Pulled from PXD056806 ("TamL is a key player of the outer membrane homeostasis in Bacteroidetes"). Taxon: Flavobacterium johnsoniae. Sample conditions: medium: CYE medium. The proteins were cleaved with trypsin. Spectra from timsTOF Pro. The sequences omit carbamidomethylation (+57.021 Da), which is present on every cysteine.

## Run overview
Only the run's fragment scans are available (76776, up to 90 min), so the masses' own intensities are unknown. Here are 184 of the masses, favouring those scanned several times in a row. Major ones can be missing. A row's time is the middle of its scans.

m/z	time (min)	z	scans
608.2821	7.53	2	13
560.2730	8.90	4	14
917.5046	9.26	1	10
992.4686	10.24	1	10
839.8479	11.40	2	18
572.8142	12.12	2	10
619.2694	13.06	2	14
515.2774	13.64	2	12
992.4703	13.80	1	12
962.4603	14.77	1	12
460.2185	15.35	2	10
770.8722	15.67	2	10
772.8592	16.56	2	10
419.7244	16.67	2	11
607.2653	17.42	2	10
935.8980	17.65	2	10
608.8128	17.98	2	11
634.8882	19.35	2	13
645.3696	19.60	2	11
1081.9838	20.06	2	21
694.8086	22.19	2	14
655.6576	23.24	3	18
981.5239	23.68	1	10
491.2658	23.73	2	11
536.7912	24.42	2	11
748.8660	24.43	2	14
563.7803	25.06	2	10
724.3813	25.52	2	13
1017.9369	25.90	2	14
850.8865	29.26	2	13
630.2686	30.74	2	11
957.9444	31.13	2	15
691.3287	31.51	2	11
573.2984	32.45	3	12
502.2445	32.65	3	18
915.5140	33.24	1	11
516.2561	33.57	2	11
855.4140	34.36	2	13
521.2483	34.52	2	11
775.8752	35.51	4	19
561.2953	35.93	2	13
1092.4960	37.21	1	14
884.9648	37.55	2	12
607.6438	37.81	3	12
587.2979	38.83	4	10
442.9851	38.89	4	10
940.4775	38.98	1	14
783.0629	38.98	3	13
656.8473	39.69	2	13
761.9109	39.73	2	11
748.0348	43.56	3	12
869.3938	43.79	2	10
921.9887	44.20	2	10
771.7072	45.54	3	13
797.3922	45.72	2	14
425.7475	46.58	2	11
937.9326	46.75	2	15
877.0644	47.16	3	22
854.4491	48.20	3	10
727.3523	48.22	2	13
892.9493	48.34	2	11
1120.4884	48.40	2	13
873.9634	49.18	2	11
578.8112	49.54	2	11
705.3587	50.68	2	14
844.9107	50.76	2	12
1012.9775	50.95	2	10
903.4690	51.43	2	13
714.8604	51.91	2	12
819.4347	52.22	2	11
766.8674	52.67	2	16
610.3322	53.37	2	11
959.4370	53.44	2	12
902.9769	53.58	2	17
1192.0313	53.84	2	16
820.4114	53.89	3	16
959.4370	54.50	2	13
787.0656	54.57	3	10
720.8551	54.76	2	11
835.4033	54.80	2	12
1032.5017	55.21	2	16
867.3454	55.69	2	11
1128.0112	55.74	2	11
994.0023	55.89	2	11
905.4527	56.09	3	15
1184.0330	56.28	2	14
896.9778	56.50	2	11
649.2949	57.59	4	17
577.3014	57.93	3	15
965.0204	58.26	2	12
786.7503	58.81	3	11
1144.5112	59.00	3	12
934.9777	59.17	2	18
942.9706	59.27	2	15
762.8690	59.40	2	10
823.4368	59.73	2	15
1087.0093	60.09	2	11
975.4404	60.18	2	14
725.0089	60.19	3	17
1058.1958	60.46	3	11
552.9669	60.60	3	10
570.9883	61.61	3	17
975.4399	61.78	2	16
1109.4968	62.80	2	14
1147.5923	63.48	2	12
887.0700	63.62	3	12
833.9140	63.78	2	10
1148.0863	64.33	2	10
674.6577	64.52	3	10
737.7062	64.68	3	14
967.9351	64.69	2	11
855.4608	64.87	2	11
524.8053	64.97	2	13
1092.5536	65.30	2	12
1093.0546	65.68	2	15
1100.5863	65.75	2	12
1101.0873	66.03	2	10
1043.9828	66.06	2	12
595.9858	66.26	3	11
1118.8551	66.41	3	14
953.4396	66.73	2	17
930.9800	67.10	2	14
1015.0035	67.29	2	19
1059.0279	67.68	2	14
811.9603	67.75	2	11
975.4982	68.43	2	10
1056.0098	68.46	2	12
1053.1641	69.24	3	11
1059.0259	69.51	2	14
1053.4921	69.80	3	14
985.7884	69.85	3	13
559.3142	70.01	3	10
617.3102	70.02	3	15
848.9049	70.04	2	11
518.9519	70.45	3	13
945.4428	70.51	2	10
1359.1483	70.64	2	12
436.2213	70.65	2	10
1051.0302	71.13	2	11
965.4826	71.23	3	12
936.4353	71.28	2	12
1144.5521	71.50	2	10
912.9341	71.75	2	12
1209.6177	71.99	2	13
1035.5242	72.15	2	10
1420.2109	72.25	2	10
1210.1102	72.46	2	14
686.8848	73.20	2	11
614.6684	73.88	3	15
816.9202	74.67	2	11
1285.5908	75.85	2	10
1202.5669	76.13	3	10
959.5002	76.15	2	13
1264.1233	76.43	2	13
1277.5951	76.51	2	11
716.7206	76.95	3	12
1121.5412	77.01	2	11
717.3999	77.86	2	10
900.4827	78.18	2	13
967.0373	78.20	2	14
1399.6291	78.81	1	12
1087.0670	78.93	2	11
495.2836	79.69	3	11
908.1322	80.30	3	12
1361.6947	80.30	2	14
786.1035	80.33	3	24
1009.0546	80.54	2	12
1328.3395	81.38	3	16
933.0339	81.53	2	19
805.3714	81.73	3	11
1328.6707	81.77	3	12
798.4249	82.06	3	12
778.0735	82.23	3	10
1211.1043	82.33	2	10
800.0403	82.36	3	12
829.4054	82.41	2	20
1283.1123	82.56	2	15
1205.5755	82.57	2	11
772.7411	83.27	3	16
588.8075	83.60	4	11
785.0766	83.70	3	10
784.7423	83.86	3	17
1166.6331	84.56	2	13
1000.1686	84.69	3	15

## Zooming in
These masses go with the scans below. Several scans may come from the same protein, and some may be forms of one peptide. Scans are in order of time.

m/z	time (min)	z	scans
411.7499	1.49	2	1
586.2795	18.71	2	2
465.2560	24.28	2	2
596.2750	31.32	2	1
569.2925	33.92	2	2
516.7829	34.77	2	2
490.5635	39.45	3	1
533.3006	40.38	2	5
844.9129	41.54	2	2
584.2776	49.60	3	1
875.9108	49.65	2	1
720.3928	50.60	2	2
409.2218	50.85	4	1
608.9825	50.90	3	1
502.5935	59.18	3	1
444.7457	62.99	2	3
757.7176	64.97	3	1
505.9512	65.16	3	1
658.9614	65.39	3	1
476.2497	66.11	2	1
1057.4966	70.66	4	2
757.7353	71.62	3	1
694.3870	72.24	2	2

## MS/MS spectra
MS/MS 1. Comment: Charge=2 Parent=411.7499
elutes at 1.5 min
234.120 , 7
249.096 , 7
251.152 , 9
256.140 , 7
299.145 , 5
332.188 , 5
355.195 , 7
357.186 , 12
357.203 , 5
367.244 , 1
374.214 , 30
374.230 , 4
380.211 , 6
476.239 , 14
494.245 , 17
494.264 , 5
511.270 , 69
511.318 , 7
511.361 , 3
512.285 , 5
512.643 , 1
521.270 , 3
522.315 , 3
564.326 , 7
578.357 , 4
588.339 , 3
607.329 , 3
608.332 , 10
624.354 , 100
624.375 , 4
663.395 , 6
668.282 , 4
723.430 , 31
Peak annotations: y3 (374.214), y4 (511.270), y4++ (256.140), y5 (624.354), y6 (723.430), y3-NH3 (357.186), y4-NH3 (494.245), y5-NH3 (607.329), internal-IH (251.152)
What it could be:
#1 VVIHQAR (0.99)

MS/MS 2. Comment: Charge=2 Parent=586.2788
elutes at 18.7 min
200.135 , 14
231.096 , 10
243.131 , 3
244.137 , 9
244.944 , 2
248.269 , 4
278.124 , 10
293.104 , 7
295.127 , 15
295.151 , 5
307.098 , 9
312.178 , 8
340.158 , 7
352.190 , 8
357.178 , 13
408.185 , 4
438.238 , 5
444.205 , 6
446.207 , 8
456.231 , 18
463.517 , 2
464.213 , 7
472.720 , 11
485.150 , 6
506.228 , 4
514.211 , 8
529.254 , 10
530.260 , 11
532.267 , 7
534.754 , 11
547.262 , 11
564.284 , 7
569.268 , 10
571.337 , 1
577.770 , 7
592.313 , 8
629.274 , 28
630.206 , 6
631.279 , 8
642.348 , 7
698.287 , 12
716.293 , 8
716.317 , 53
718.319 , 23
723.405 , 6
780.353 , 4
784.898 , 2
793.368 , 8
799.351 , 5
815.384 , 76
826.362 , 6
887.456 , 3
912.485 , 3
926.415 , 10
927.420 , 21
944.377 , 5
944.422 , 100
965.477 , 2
Peak annotations: y2 (312.178), y5 (629.274), y6 (716.317), y7 (815.384), y8 (944.422), y8++ (472.720), y9++ (529.254), b3 (357.178), y2-NH3 (295.151), y8-H2O (926.415), b4-H2O (438.238), a2 (200.135), prec-NH3++ (577.770)
What it could be:
#1 NIEVSGEMHR (0.99)

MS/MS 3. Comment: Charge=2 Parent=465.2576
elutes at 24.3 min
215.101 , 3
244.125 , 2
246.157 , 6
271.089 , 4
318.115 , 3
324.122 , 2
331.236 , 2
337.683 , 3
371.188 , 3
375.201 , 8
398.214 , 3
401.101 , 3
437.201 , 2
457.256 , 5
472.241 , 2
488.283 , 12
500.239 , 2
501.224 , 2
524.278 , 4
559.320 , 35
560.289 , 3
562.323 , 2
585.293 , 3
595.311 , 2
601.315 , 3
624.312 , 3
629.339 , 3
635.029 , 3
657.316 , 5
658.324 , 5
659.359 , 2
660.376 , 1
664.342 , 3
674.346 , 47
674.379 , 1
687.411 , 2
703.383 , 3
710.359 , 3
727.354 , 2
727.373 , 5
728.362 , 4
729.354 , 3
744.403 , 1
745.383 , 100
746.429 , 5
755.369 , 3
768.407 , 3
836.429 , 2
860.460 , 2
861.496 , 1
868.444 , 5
Peak annotations: none
What it could be: unidentified

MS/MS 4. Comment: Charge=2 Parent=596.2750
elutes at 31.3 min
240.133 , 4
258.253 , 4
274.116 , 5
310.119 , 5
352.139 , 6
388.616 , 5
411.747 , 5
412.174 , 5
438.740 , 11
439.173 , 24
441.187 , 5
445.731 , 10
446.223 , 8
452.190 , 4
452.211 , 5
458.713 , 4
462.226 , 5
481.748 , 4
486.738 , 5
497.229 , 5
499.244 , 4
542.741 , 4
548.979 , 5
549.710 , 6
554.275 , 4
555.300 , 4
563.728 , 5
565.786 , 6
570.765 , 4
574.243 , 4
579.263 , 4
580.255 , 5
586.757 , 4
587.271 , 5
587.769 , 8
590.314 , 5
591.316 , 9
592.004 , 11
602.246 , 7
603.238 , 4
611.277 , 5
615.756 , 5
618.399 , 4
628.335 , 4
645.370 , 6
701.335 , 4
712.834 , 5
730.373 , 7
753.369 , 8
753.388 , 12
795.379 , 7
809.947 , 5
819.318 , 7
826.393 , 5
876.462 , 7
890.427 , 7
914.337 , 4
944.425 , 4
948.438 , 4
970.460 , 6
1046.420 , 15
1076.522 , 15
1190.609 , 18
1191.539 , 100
Peak annotations: y5 (590.314), y6 (753.369), y7 (890.427), y7++ (445.731), y8 (1076.522), b3 (439.173), b4 (602.246), a2 (274.116), a4 (574.243), prec-H2O++ (587.271), prec-NH3++ (587.769), prec (1191.539)
What it could be:
#1 DWHYESLNK (0.98)

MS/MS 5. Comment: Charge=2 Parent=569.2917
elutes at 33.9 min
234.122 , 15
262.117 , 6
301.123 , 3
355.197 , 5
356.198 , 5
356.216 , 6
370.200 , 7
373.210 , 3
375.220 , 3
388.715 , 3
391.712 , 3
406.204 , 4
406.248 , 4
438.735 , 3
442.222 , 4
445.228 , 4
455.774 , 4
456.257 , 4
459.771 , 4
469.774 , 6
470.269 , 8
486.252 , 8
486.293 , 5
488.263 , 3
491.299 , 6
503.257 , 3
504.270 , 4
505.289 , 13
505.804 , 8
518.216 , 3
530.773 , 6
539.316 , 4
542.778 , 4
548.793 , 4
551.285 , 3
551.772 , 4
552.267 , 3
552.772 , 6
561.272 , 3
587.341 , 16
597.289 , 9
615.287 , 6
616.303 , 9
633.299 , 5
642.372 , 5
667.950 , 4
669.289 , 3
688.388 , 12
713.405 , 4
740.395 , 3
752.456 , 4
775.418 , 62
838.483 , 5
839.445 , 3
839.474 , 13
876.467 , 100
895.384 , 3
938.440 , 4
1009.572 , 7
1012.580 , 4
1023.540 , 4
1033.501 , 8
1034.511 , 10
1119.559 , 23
Peak annotations: none
What it could be: no reliable match

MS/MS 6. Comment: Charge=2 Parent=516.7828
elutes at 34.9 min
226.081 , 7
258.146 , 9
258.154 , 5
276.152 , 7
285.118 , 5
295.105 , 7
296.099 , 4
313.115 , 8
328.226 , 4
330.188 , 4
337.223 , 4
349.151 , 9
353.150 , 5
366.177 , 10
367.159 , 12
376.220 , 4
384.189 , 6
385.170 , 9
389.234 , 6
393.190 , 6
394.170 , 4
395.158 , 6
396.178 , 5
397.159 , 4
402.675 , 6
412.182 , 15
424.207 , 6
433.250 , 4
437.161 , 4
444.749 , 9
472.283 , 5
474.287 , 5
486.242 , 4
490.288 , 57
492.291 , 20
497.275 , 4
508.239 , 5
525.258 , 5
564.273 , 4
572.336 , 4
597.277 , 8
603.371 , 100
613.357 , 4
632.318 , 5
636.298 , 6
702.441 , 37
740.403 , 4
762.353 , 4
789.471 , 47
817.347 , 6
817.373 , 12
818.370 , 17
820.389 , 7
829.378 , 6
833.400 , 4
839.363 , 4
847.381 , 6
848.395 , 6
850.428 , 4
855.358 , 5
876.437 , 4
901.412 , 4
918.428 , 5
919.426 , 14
Peak annotations: y2 (276.152), y3 (389.234), y4 (490.288), y5 (603.371), y6 (702.441), y7 (789.471), y2-H2O (258.146), y4-H2O (472.283), b2-H2O (226.081), b3-H2O (313.115), b4-H2O (412.182), internal-ITL (328.226)
What it could be:
#1 ENSVITLEK (0.99)

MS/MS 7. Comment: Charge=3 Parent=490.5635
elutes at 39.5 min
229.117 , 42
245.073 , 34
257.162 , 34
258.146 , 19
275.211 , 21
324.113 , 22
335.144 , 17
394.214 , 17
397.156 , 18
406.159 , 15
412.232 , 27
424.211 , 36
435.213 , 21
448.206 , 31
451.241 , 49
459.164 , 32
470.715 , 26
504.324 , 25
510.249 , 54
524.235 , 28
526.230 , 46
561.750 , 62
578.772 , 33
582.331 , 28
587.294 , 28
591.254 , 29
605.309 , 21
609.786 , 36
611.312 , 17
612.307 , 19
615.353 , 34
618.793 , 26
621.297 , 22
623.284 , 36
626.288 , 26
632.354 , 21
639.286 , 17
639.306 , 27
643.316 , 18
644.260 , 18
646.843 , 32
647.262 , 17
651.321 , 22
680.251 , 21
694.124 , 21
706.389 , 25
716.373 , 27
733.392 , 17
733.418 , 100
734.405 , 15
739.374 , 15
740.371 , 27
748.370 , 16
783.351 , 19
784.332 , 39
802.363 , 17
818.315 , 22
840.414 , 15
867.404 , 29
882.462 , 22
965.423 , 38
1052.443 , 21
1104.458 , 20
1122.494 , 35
Peak annotations: y3 (412.232), y8++ (526.230), y9 (1122.494), y9++ (561.750), y2-H2O (257.162), y2-NH3 (258.146), y6-H2O (783.351), y6-NH3 (784.332), y9-H2O (1104.458), y10-NH3++ (609.786), b6-H2O (651.321)
What it could be:
#1 SFIASYEEMHQK (0.90)

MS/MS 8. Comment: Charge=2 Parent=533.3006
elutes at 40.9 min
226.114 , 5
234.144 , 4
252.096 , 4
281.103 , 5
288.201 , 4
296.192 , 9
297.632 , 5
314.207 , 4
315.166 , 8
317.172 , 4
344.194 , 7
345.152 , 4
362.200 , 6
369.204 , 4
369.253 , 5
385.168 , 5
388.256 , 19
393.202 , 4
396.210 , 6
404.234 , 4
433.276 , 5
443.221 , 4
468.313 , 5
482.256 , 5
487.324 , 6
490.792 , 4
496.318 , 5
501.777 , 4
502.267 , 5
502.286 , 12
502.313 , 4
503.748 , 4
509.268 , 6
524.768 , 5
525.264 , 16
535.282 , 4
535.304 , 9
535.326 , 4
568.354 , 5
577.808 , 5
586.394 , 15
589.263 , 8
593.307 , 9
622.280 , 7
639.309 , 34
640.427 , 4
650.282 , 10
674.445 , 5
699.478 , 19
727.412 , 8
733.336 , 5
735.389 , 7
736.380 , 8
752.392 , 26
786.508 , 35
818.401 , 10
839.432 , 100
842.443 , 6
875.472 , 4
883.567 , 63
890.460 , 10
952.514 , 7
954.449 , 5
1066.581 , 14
Peak annotations: y2 (234.144), y3 (362.200), y4 (525.264), y5 (639.309), y6 (752.392), y7 (839.432), y8 (952.514), b3 (314.207), y3-H2O (344.194), y5-NH3 (622.280), b3-H2O (296.192), internal-SIN (315.166)
What it could be:
#1 LISINYQSK (0.99)

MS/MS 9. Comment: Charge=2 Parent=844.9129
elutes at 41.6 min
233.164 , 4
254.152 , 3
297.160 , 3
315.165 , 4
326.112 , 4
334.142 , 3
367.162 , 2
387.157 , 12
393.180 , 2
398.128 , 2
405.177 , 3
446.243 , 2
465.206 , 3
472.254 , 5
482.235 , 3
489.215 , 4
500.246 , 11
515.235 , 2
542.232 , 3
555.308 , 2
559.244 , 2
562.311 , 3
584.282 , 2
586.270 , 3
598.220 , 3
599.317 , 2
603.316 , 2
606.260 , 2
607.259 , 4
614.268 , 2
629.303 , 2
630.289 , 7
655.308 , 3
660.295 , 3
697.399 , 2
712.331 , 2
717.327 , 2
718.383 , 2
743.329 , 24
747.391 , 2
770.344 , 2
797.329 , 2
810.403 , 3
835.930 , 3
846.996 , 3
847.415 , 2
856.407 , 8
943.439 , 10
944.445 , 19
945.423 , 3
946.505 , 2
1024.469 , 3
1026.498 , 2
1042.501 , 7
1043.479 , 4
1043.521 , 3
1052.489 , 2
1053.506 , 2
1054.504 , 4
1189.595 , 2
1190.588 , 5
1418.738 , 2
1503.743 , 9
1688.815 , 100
Peak annotations: y4 (446.243), y5 (606.260), y6 (743.329), y7 (856.407), y8 (943.439), y9 (1042.501), y10 (1189.595), y13 (1503.743), b4 (387.157), b5 (500.246), b9 (946.505), y3-NH3 (315.165), b5-H2O (482.235), b6-H2O (629.303), b6-NH3 (630.289), a5 (472.254), prec (1688.815)
What it could be:
#1 ANSNIFVSIHCNANK (0.99)

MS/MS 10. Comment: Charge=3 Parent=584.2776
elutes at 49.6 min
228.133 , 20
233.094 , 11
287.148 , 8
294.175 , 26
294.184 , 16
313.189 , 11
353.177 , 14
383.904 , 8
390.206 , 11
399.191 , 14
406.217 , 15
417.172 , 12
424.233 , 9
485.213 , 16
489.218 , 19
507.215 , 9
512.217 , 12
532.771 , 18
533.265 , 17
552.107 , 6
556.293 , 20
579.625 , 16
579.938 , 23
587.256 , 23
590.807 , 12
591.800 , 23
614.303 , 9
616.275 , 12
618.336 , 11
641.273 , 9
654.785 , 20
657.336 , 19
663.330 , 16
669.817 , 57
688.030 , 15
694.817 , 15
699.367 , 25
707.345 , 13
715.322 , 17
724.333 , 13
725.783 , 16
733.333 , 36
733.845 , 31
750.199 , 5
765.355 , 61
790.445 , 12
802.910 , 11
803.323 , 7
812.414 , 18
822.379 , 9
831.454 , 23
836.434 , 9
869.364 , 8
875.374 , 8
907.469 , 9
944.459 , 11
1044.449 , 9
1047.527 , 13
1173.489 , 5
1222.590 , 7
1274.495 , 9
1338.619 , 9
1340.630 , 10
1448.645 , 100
Peak annotations: y2 (294.184), y5 (699.367), y6 (836.434), y9++ (532.771), y11 (1222.590), y13++ (733.333), y13-NH3 (1448.645), y13-H2O++ (724.333), b4-NH3 (512.217), internal-IEF (390.206)
What it could be:
#1 WVQDGTGGNHYIEFK (0.90)

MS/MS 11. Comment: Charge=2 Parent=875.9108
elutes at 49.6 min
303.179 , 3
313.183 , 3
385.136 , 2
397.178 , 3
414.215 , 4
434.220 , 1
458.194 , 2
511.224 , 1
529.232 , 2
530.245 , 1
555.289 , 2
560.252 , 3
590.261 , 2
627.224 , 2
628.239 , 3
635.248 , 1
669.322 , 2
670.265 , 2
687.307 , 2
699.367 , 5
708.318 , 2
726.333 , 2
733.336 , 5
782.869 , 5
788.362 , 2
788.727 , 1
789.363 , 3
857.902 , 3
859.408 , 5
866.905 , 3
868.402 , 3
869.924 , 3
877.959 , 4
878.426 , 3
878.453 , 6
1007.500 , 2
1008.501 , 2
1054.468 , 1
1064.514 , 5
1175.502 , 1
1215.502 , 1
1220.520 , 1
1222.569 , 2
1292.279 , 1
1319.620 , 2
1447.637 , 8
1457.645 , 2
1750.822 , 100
Same neutral mass as scan 10, at another charge and at about the same time. Shared peaks include that scan's y5, y11 and y13++.
Peak annotations: y5 (699.367), y8 (1007.500), y9 (1064.514), y11 (1222.569), y12++ (669.322), y13++ (733.336), y14++ (782.869), b3 (414.215), b4 (529.232), b6 (687.307), b11 (1215.502), b13 (1457.645), y12-H2O (1319.620), y13-H2O (1447.637), b4-H2O (511.224), b7-H2O (726.333), prec-H2O++ (866.905), prec (1750.822)
What it could be:
#1 WVQDGTGGNHYIEFK (0.99)

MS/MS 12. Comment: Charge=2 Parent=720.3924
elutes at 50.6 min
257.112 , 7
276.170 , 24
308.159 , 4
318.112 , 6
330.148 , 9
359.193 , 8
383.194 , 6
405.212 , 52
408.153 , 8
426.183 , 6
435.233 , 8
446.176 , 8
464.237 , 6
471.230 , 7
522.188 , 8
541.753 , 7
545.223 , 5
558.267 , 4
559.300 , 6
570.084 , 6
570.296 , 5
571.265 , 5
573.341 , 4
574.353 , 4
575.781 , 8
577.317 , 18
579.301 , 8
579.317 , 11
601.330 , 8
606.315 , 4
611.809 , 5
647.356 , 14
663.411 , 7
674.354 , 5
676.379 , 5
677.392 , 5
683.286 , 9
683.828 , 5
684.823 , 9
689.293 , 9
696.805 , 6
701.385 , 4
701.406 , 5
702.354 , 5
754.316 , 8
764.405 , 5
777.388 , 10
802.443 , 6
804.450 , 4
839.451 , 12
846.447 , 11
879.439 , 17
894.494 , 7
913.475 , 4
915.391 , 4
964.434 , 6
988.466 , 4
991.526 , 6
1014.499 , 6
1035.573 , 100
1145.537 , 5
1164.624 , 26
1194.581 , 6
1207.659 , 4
Peak annotations: y4 (464.237), y5 (577.317), y6 (676.379), y7 (839.451), y9 (1035.573), y10 (1164.624), b2 (276.170), b3 (405.212), b5 (601.330), b6 (764.405), y5-H2O (559.300), b7-NH3 (846.447), a5 (573.341), internal-PVYVLE (701.385)
What it could be:
#1 FKEPVYVLETSK (0.99)

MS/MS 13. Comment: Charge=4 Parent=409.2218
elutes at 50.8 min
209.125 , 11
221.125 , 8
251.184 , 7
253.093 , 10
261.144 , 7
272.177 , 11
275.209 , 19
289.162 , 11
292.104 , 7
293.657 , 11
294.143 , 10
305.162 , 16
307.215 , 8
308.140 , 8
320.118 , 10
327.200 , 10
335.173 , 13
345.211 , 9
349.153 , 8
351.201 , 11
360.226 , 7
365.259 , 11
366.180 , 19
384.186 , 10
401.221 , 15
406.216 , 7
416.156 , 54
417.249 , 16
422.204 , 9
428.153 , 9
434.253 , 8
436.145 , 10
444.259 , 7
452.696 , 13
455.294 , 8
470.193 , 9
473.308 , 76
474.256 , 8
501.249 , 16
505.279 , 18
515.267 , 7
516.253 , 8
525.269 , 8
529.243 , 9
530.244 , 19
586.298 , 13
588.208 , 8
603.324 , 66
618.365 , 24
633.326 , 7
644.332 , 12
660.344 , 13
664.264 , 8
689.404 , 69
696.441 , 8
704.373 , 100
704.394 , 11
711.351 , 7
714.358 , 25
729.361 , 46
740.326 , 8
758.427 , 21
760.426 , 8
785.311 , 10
Peak annotations: y2 (275.209), y4 (473.308), y7 (758.427), b3 (416.156), b4 (529.243), b6 (729.361), y4-H2O (455.294), y8-H2O++ (444.259), b6-H2O (711.351), a4 (501.249), internal-DHL (366.180)
What it could be:
#1 YDHLVTFDGLPTKK (0.90)

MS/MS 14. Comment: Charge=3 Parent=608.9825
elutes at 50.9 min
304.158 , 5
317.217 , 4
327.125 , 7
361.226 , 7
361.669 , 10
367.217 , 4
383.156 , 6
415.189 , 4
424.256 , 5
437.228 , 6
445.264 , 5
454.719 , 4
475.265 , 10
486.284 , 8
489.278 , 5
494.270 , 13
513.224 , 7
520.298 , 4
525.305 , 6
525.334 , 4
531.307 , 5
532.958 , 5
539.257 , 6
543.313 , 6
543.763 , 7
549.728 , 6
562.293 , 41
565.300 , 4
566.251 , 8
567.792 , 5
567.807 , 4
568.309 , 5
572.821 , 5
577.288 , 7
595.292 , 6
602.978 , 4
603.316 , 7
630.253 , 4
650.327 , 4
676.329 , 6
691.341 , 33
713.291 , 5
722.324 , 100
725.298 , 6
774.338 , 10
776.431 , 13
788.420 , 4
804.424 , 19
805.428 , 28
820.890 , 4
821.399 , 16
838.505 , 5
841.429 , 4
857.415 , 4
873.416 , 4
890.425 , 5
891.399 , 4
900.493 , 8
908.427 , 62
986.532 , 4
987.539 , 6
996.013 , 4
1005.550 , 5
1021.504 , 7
Peak annotations: y3 (361.226), y4 (475.265), y5 (562.293), y6 (722.324), y6++ (361.669), y7 (821.399), y8 (908.427), y8++ (454.719), y9 (1021.504), y10++ (567.807), b6 (691.341), b7 (804.424), y8-H2O (890.425), y8-NH3 (891.399), b8-NH3 (900.493), b9-H2O (986.532), b9-NH3++ (494.270), b10-H2O++ (543.313), a7 (776.431), prec-H2O+++ (602.978), prec-NH3+++ (603.316), y10++ 13C (568.309)
What it could be:
#1 LKNDGYLLSVCSNSVR (0.99)

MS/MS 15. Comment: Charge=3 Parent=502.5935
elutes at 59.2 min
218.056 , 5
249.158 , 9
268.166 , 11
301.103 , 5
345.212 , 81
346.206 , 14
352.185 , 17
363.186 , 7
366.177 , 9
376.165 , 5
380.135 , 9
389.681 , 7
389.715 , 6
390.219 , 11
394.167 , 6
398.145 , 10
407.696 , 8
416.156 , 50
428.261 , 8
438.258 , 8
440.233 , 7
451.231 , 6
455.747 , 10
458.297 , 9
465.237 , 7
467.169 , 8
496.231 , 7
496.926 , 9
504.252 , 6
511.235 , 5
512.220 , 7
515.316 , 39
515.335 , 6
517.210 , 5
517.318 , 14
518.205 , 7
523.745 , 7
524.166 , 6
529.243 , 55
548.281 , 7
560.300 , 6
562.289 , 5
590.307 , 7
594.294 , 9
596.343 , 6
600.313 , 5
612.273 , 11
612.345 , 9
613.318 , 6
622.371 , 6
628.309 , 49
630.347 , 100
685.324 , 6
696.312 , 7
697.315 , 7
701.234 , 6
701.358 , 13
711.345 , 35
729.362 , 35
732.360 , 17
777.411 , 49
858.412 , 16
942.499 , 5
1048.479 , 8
Against scan 13, the neutral mass is about 128.10 Da lighter. Recurring here: that scan's b3, b4 and b6. Moved by the same mass: scan 13's y4 to 345.212 (y3 here).
Peak annotations: y3 (345.212), y4 (458.297), y5 (515.316), y6 (630.347), y7 (777.411), b3 (416.156), b4 (529.243), b5 (628.309), b6 (729.362), b8++ (496.231), b9 (1048.479), y5-H2O++ (249.158), y6-H2O (612.345), y6-NH3 (613.318), b3-H2O (398.145), b4-H2O (511.235), b6-H2O (711.345), b7-H2O (858.412), a5 (600.313), a6 (701.358), prec-NH3+++ (496.926), internal-GLP (268.166), internal-DHL (366.177)
What it could be:
#1 YDHLVTFDGLPTK (0.99)

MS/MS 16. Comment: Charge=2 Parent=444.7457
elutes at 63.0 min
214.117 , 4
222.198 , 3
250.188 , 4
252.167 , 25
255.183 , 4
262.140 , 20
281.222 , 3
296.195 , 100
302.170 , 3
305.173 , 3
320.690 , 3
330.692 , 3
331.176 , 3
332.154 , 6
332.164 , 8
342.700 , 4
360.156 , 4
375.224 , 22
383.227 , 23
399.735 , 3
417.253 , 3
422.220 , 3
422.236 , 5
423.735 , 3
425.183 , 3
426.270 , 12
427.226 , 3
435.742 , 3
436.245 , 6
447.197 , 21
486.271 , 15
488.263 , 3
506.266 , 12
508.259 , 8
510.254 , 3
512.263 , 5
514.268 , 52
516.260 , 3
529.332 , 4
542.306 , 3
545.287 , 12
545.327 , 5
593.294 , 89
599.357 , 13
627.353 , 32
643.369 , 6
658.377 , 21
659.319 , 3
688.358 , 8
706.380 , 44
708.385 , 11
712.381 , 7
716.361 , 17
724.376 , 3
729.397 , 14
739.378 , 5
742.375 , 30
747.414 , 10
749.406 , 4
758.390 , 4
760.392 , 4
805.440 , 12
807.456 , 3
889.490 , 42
Peak annotations: none
What it could be: unassigned

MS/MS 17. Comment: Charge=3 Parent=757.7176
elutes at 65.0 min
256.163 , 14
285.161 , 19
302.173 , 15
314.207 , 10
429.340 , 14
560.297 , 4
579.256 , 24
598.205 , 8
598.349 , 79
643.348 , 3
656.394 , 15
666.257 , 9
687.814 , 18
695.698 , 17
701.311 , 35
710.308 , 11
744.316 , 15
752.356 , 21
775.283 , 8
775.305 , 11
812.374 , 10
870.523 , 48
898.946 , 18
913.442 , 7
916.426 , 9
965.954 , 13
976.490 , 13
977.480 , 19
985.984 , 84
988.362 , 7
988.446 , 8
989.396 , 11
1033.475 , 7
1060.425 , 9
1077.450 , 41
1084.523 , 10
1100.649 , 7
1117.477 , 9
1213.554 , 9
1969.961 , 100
Peak annotations: y6 (656.394), y8 (870.523), y11++ (598.349), y17 (1969.961), b3 (302.173), b8 (916.426), b12++ (701.311), y3-NH3 (314.207), y17-H2O++ (976.490), b16-H2O++ (913.442), internal-PCKNDC (775.283)
What it could be:
#1 STIPCKNDCPDITIEVPIAK (0.90)

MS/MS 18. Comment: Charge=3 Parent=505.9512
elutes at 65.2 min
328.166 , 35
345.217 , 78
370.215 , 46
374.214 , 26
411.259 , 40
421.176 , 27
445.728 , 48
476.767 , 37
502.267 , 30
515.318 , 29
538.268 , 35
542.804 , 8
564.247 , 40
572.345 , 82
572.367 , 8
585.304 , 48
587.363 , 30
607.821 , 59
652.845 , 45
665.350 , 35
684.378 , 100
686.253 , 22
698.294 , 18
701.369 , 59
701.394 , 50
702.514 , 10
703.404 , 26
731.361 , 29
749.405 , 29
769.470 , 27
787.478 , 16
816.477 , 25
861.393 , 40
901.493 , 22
Peak annotations: y3 (345.217), y5 (515.318), y6 (572.345), y7 (701.394), y9 (901.493), b4 (502.267), b6-H2O (684.378)
What it could be:
#1 KLEMLSLEGGLPTK (0.90)

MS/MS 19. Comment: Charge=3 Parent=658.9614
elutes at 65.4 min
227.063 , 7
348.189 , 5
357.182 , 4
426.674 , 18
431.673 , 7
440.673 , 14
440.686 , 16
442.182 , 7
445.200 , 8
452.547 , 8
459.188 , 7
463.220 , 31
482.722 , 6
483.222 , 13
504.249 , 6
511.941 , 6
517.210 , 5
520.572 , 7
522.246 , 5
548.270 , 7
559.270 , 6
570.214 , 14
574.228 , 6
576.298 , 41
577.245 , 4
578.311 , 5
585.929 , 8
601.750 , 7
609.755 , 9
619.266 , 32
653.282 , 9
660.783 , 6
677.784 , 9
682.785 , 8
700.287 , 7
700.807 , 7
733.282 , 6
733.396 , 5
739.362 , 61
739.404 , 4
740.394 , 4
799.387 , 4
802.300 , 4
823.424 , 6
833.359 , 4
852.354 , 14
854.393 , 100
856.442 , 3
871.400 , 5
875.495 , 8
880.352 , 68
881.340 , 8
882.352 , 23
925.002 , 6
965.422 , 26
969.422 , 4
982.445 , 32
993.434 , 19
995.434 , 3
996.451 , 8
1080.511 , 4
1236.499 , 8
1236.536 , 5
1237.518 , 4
Peak annotations: y3 (348.189), y4 (463.220), y5 (576.298), y6 (739.362), y7 (854.393), y8 (982.445), y9++ (548.270), b5 (570.214), b6 (733.282), b7 (880.352), b7++ (440.673), b8 (993.434), b10 (1236.499), b11++ (700.287), y4-H2O (445.200), y5-NH3 (559.270), y8-NH3 (965.422), y8-H2O++ (482.722), y8-NH3++ (483.222), y14-NH3++ (871.400), b7-H2O++ (431.673), b10-H2O++ (609.755), a7 (852.354), prec-NH3+++ (653.282), internal-FLQD (504.249), internal-HEYF (577.245)
What it could be:
#1 TDSHEYFLQDYLDSNK (0.99)

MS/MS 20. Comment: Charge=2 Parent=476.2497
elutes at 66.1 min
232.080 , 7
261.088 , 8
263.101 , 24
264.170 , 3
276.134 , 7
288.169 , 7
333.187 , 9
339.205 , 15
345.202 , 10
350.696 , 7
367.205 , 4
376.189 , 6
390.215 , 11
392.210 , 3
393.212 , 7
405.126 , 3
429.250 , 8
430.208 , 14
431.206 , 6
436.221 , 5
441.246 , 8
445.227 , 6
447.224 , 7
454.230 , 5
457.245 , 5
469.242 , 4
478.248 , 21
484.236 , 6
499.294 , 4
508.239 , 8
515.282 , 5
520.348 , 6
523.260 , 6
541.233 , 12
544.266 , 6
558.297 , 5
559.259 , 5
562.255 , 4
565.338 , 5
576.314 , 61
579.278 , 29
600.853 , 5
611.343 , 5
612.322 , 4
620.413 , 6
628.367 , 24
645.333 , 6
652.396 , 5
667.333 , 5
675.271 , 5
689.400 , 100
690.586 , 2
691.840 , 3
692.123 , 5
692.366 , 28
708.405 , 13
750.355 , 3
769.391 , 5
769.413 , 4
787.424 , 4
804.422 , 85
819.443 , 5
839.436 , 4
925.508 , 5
Peak annotations: y2 (333.187), y3 (390.215), y5 (576.314), y6 (689.400), y6++ (345.202), y7 (804.422), b2 (263.101), b3 (376.189), y5-H2O (558.297), b4-H2O (457.245), internal-VSGW (430.208)
What it could be:
#1 FDLVSGWK (0.98)

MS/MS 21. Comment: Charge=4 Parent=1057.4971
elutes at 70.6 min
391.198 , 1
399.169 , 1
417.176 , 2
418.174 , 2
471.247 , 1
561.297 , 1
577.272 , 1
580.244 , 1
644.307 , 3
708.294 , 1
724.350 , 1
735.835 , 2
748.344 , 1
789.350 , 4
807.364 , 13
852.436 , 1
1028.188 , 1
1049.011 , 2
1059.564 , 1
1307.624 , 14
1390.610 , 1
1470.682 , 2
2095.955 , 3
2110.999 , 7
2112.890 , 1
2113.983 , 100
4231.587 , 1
Peak annotations: b19 (2113.983), y19-NH3++ (1049.011), b19-H2O (2095.955)
What it could be:
#1 GSMILDICTKYLGDQDATMSILDISMM(+15.99)TGFSPDVEDLK (0.25)
#2 GSMILDICTKYLGDQDATMSILDISM(+15.99)MTGFSPDVEDLK (0.20)
#3 GSMILDICTKYLGDQDATM(+15.99)SILDISMMTGFSPDVEDLK (0.10)
#4 GSM(+15.99)ILDICTKYLGDQDATMSILDISMMTGFSPDVEDLK (0.05)

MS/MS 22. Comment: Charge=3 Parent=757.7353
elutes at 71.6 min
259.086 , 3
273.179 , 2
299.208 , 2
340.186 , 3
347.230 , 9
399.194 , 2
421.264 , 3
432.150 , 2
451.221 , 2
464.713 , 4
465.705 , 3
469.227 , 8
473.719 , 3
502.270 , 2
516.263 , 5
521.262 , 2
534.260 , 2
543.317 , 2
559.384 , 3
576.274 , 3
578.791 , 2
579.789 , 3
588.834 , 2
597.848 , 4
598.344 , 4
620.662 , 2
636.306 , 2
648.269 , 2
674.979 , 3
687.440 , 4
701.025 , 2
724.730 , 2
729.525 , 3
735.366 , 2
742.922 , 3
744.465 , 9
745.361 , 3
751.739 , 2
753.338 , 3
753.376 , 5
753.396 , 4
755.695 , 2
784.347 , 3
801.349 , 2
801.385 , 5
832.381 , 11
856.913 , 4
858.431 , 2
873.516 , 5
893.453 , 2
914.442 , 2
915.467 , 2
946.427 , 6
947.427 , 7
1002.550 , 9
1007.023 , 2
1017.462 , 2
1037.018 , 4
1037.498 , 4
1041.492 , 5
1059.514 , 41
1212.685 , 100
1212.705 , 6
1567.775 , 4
Peak annotations: y3 (347.230), y5 (559.384), y6 (687.440), y7 (744.465), y8 (873.516), y9 (1002.550), y11 (1212.685), b6 (745.361), b7 (832.381), b8 (946.427), b8++ (473.719), b9 (1059.514), b10++ (578.791), b15++ (856.913), y11-H2O++ (597.848), b3-NH3 (340.186), b8-H2O++ (464.713), b9-H2O (1041.492), b9-H2O++ (521.262), prec-H2O+++ (751.739), internal-PLEE (469.227), b8 13C (947.427)
What it could be:
#1 DKIQEMSNIPLEEGQVIISK (0.99)

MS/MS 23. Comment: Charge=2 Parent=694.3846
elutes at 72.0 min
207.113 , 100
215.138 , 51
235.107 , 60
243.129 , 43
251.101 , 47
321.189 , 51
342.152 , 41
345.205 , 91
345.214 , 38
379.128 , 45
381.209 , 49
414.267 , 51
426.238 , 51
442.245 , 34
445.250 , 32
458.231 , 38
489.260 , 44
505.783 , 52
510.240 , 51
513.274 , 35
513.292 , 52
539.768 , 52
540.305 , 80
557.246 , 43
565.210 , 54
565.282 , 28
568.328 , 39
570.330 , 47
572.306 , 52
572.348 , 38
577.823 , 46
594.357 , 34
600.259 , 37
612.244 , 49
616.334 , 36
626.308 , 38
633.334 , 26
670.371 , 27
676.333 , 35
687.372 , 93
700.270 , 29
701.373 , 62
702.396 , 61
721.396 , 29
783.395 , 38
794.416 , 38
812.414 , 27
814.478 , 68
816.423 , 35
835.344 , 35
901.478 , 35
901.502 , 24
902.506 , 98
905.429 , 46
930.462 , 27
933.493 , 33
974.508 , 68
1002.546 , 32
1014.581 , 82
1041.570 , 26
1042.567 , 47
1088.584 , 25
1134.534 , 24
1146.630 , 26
Relative to scan 18, this peptide measures about 128.08 Da lighter. Shared peaks include that scan's y3, y6 and y9.
Peak annotations: y3 (345.214), y6 (572.348), y7 (701.373), y8 (814.478), y9 (901.502), y10 (1014.581), b6 (687.372), b7 (816.423), b9 (930.462), y9-H2O++ (442.245), a2 (215.138)
What it could be:
#1 LEMLSLEGGLPTK (0.90)

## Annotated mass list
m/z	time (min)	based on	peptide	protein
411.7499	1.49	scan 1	VVIHQAR	Glycosyltransferase involved in cell wall bisynthesis (A0A1M7DXB8)
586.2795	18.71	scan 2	NIEVSGEMHR	Glycosyltransferase involved in cell wall bisynthesis (A0A1M7DXB8)
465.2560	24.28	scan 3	unknown	-
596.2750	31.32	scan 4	DWHYESLNK	HAD-superfamily hydrolase, subfamily IA, variant 3 (A5FN28)
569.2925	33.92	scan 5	unknown	-
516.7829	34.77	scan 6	ENSVITLEK	N-acetylmuramoyl-L-alanine amidase (A0A1M6XRN2)
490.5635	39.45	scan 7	SFIASYEEMHQK	DUF3298/DUF4163 domain-containing protein (A0A1M5S322)
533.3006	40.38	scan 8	LISINYQSK	Uncharacterized protein (A5FL81)
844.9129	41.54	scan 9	ANSNIFVSIHCNANK	N-acetylmuramoyl-L-alanine amidase (A0A1M6XRN2)
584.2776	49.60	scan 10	WVQDGTGGNHYIEFK	Uncharacterized protein (A5FL81)
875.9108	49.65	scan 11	WVQDGTGGNHYIEFK	Uncharacterized protein (A5FL81)
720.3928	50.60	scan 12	FKEPVYVLETSK	Uncharacterized protein (A5FL81)
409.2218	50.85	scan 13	YDHLVTFDGLPTKK	HAD-superfamily hydrolase, subfamily IA, variant 3 (A5FN28)
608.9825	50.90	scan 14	LKNDGYLLSVCSNSVR	HAD-superfamily hydrolase, subfamily IA, variant 3 (A5FN28)
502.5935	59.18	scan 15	YDHLVTFDGLPTK	HAD-superfamily hydrolase, subfamily IA, variant 3 (A5FN28)
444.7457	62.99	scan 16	unknown	-
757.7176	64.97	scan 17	STIPCKNDCPDITIEVPIAK	DUF3298/DUF4163 domain-containing protein (A0A1M5S322)
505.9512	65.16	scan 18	KLEMLSLEGGLPTK	HAD-superfamily hydrolase, subfamily IA, variant 3 (A5FN28)
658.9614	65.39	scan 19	TDSHEYFLQDYLDSNK	Uncharacterized protein (A0A1M5TGQ6)
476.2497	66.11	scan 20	FDLVSGWK	Glycosyltransferase involved in cell wall bisynthesis (A0A1M7DXB8)
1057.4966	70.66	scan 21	GSMILDICTKYLGDQDATMSILDISMM(+15.99)TGFSPDVEDLK (only a guess)	C3 of Bos taurus, a contaminant, if the peptide is right
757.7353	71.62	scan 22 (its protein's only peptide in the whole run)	DKIQEMSNIPLEEGQVIISK	CcoQ/FixQ family Cbb3-type cytochrome c oxidase assembly chaperone (A0A1M5P954) (rests on one peptide)
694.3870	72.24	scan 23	LEMLSLEGGLPTK	HAD-superfamily hydrolase, subfamily IA, variant 3 (A5FN28)

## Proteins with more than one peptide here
- Scans 1, 2 and 20: 3 peptides of Glycosyltransferase involved in cell wall bisynthesis (SAMN05444388_10392, A0A1M7DXB8). These scans cover residues 114-121, 167-176 and 194-200 of its 318 residues.
- Scans 4, 13, 14, 15, 18 and 23: 6 peptides of HAD-superfamily hydrolase, subfamily IA, variant 3 (Fjoh_0350, A5FN28). These scans cover residues 19-27, 39-66 and 100-115 of its 208 residues.
- Scans 6 and 9: 2 peptides of N-acetylmuramoyl-L-alanine amidase (SAMN05444388_10255, A0A1M6XRN2). These scans cover residues 96-110 and 137-145 of its 373 residues.
- Scans 7 and 17: 2 peptides of DUF3298/DUF4163 domain-containing protein (SAMN05444388_109103, A0A1M5S322). These scans cover residues 32-51 and 90-101 of its 247 residues.
- Scans 8, 10, 11 and 12: 3 peptides of Uncharacterized protein (Fjoh_0998, A5FL81). These scans cover residues 116-124, 148-159 and 196-210 of its 252 residues.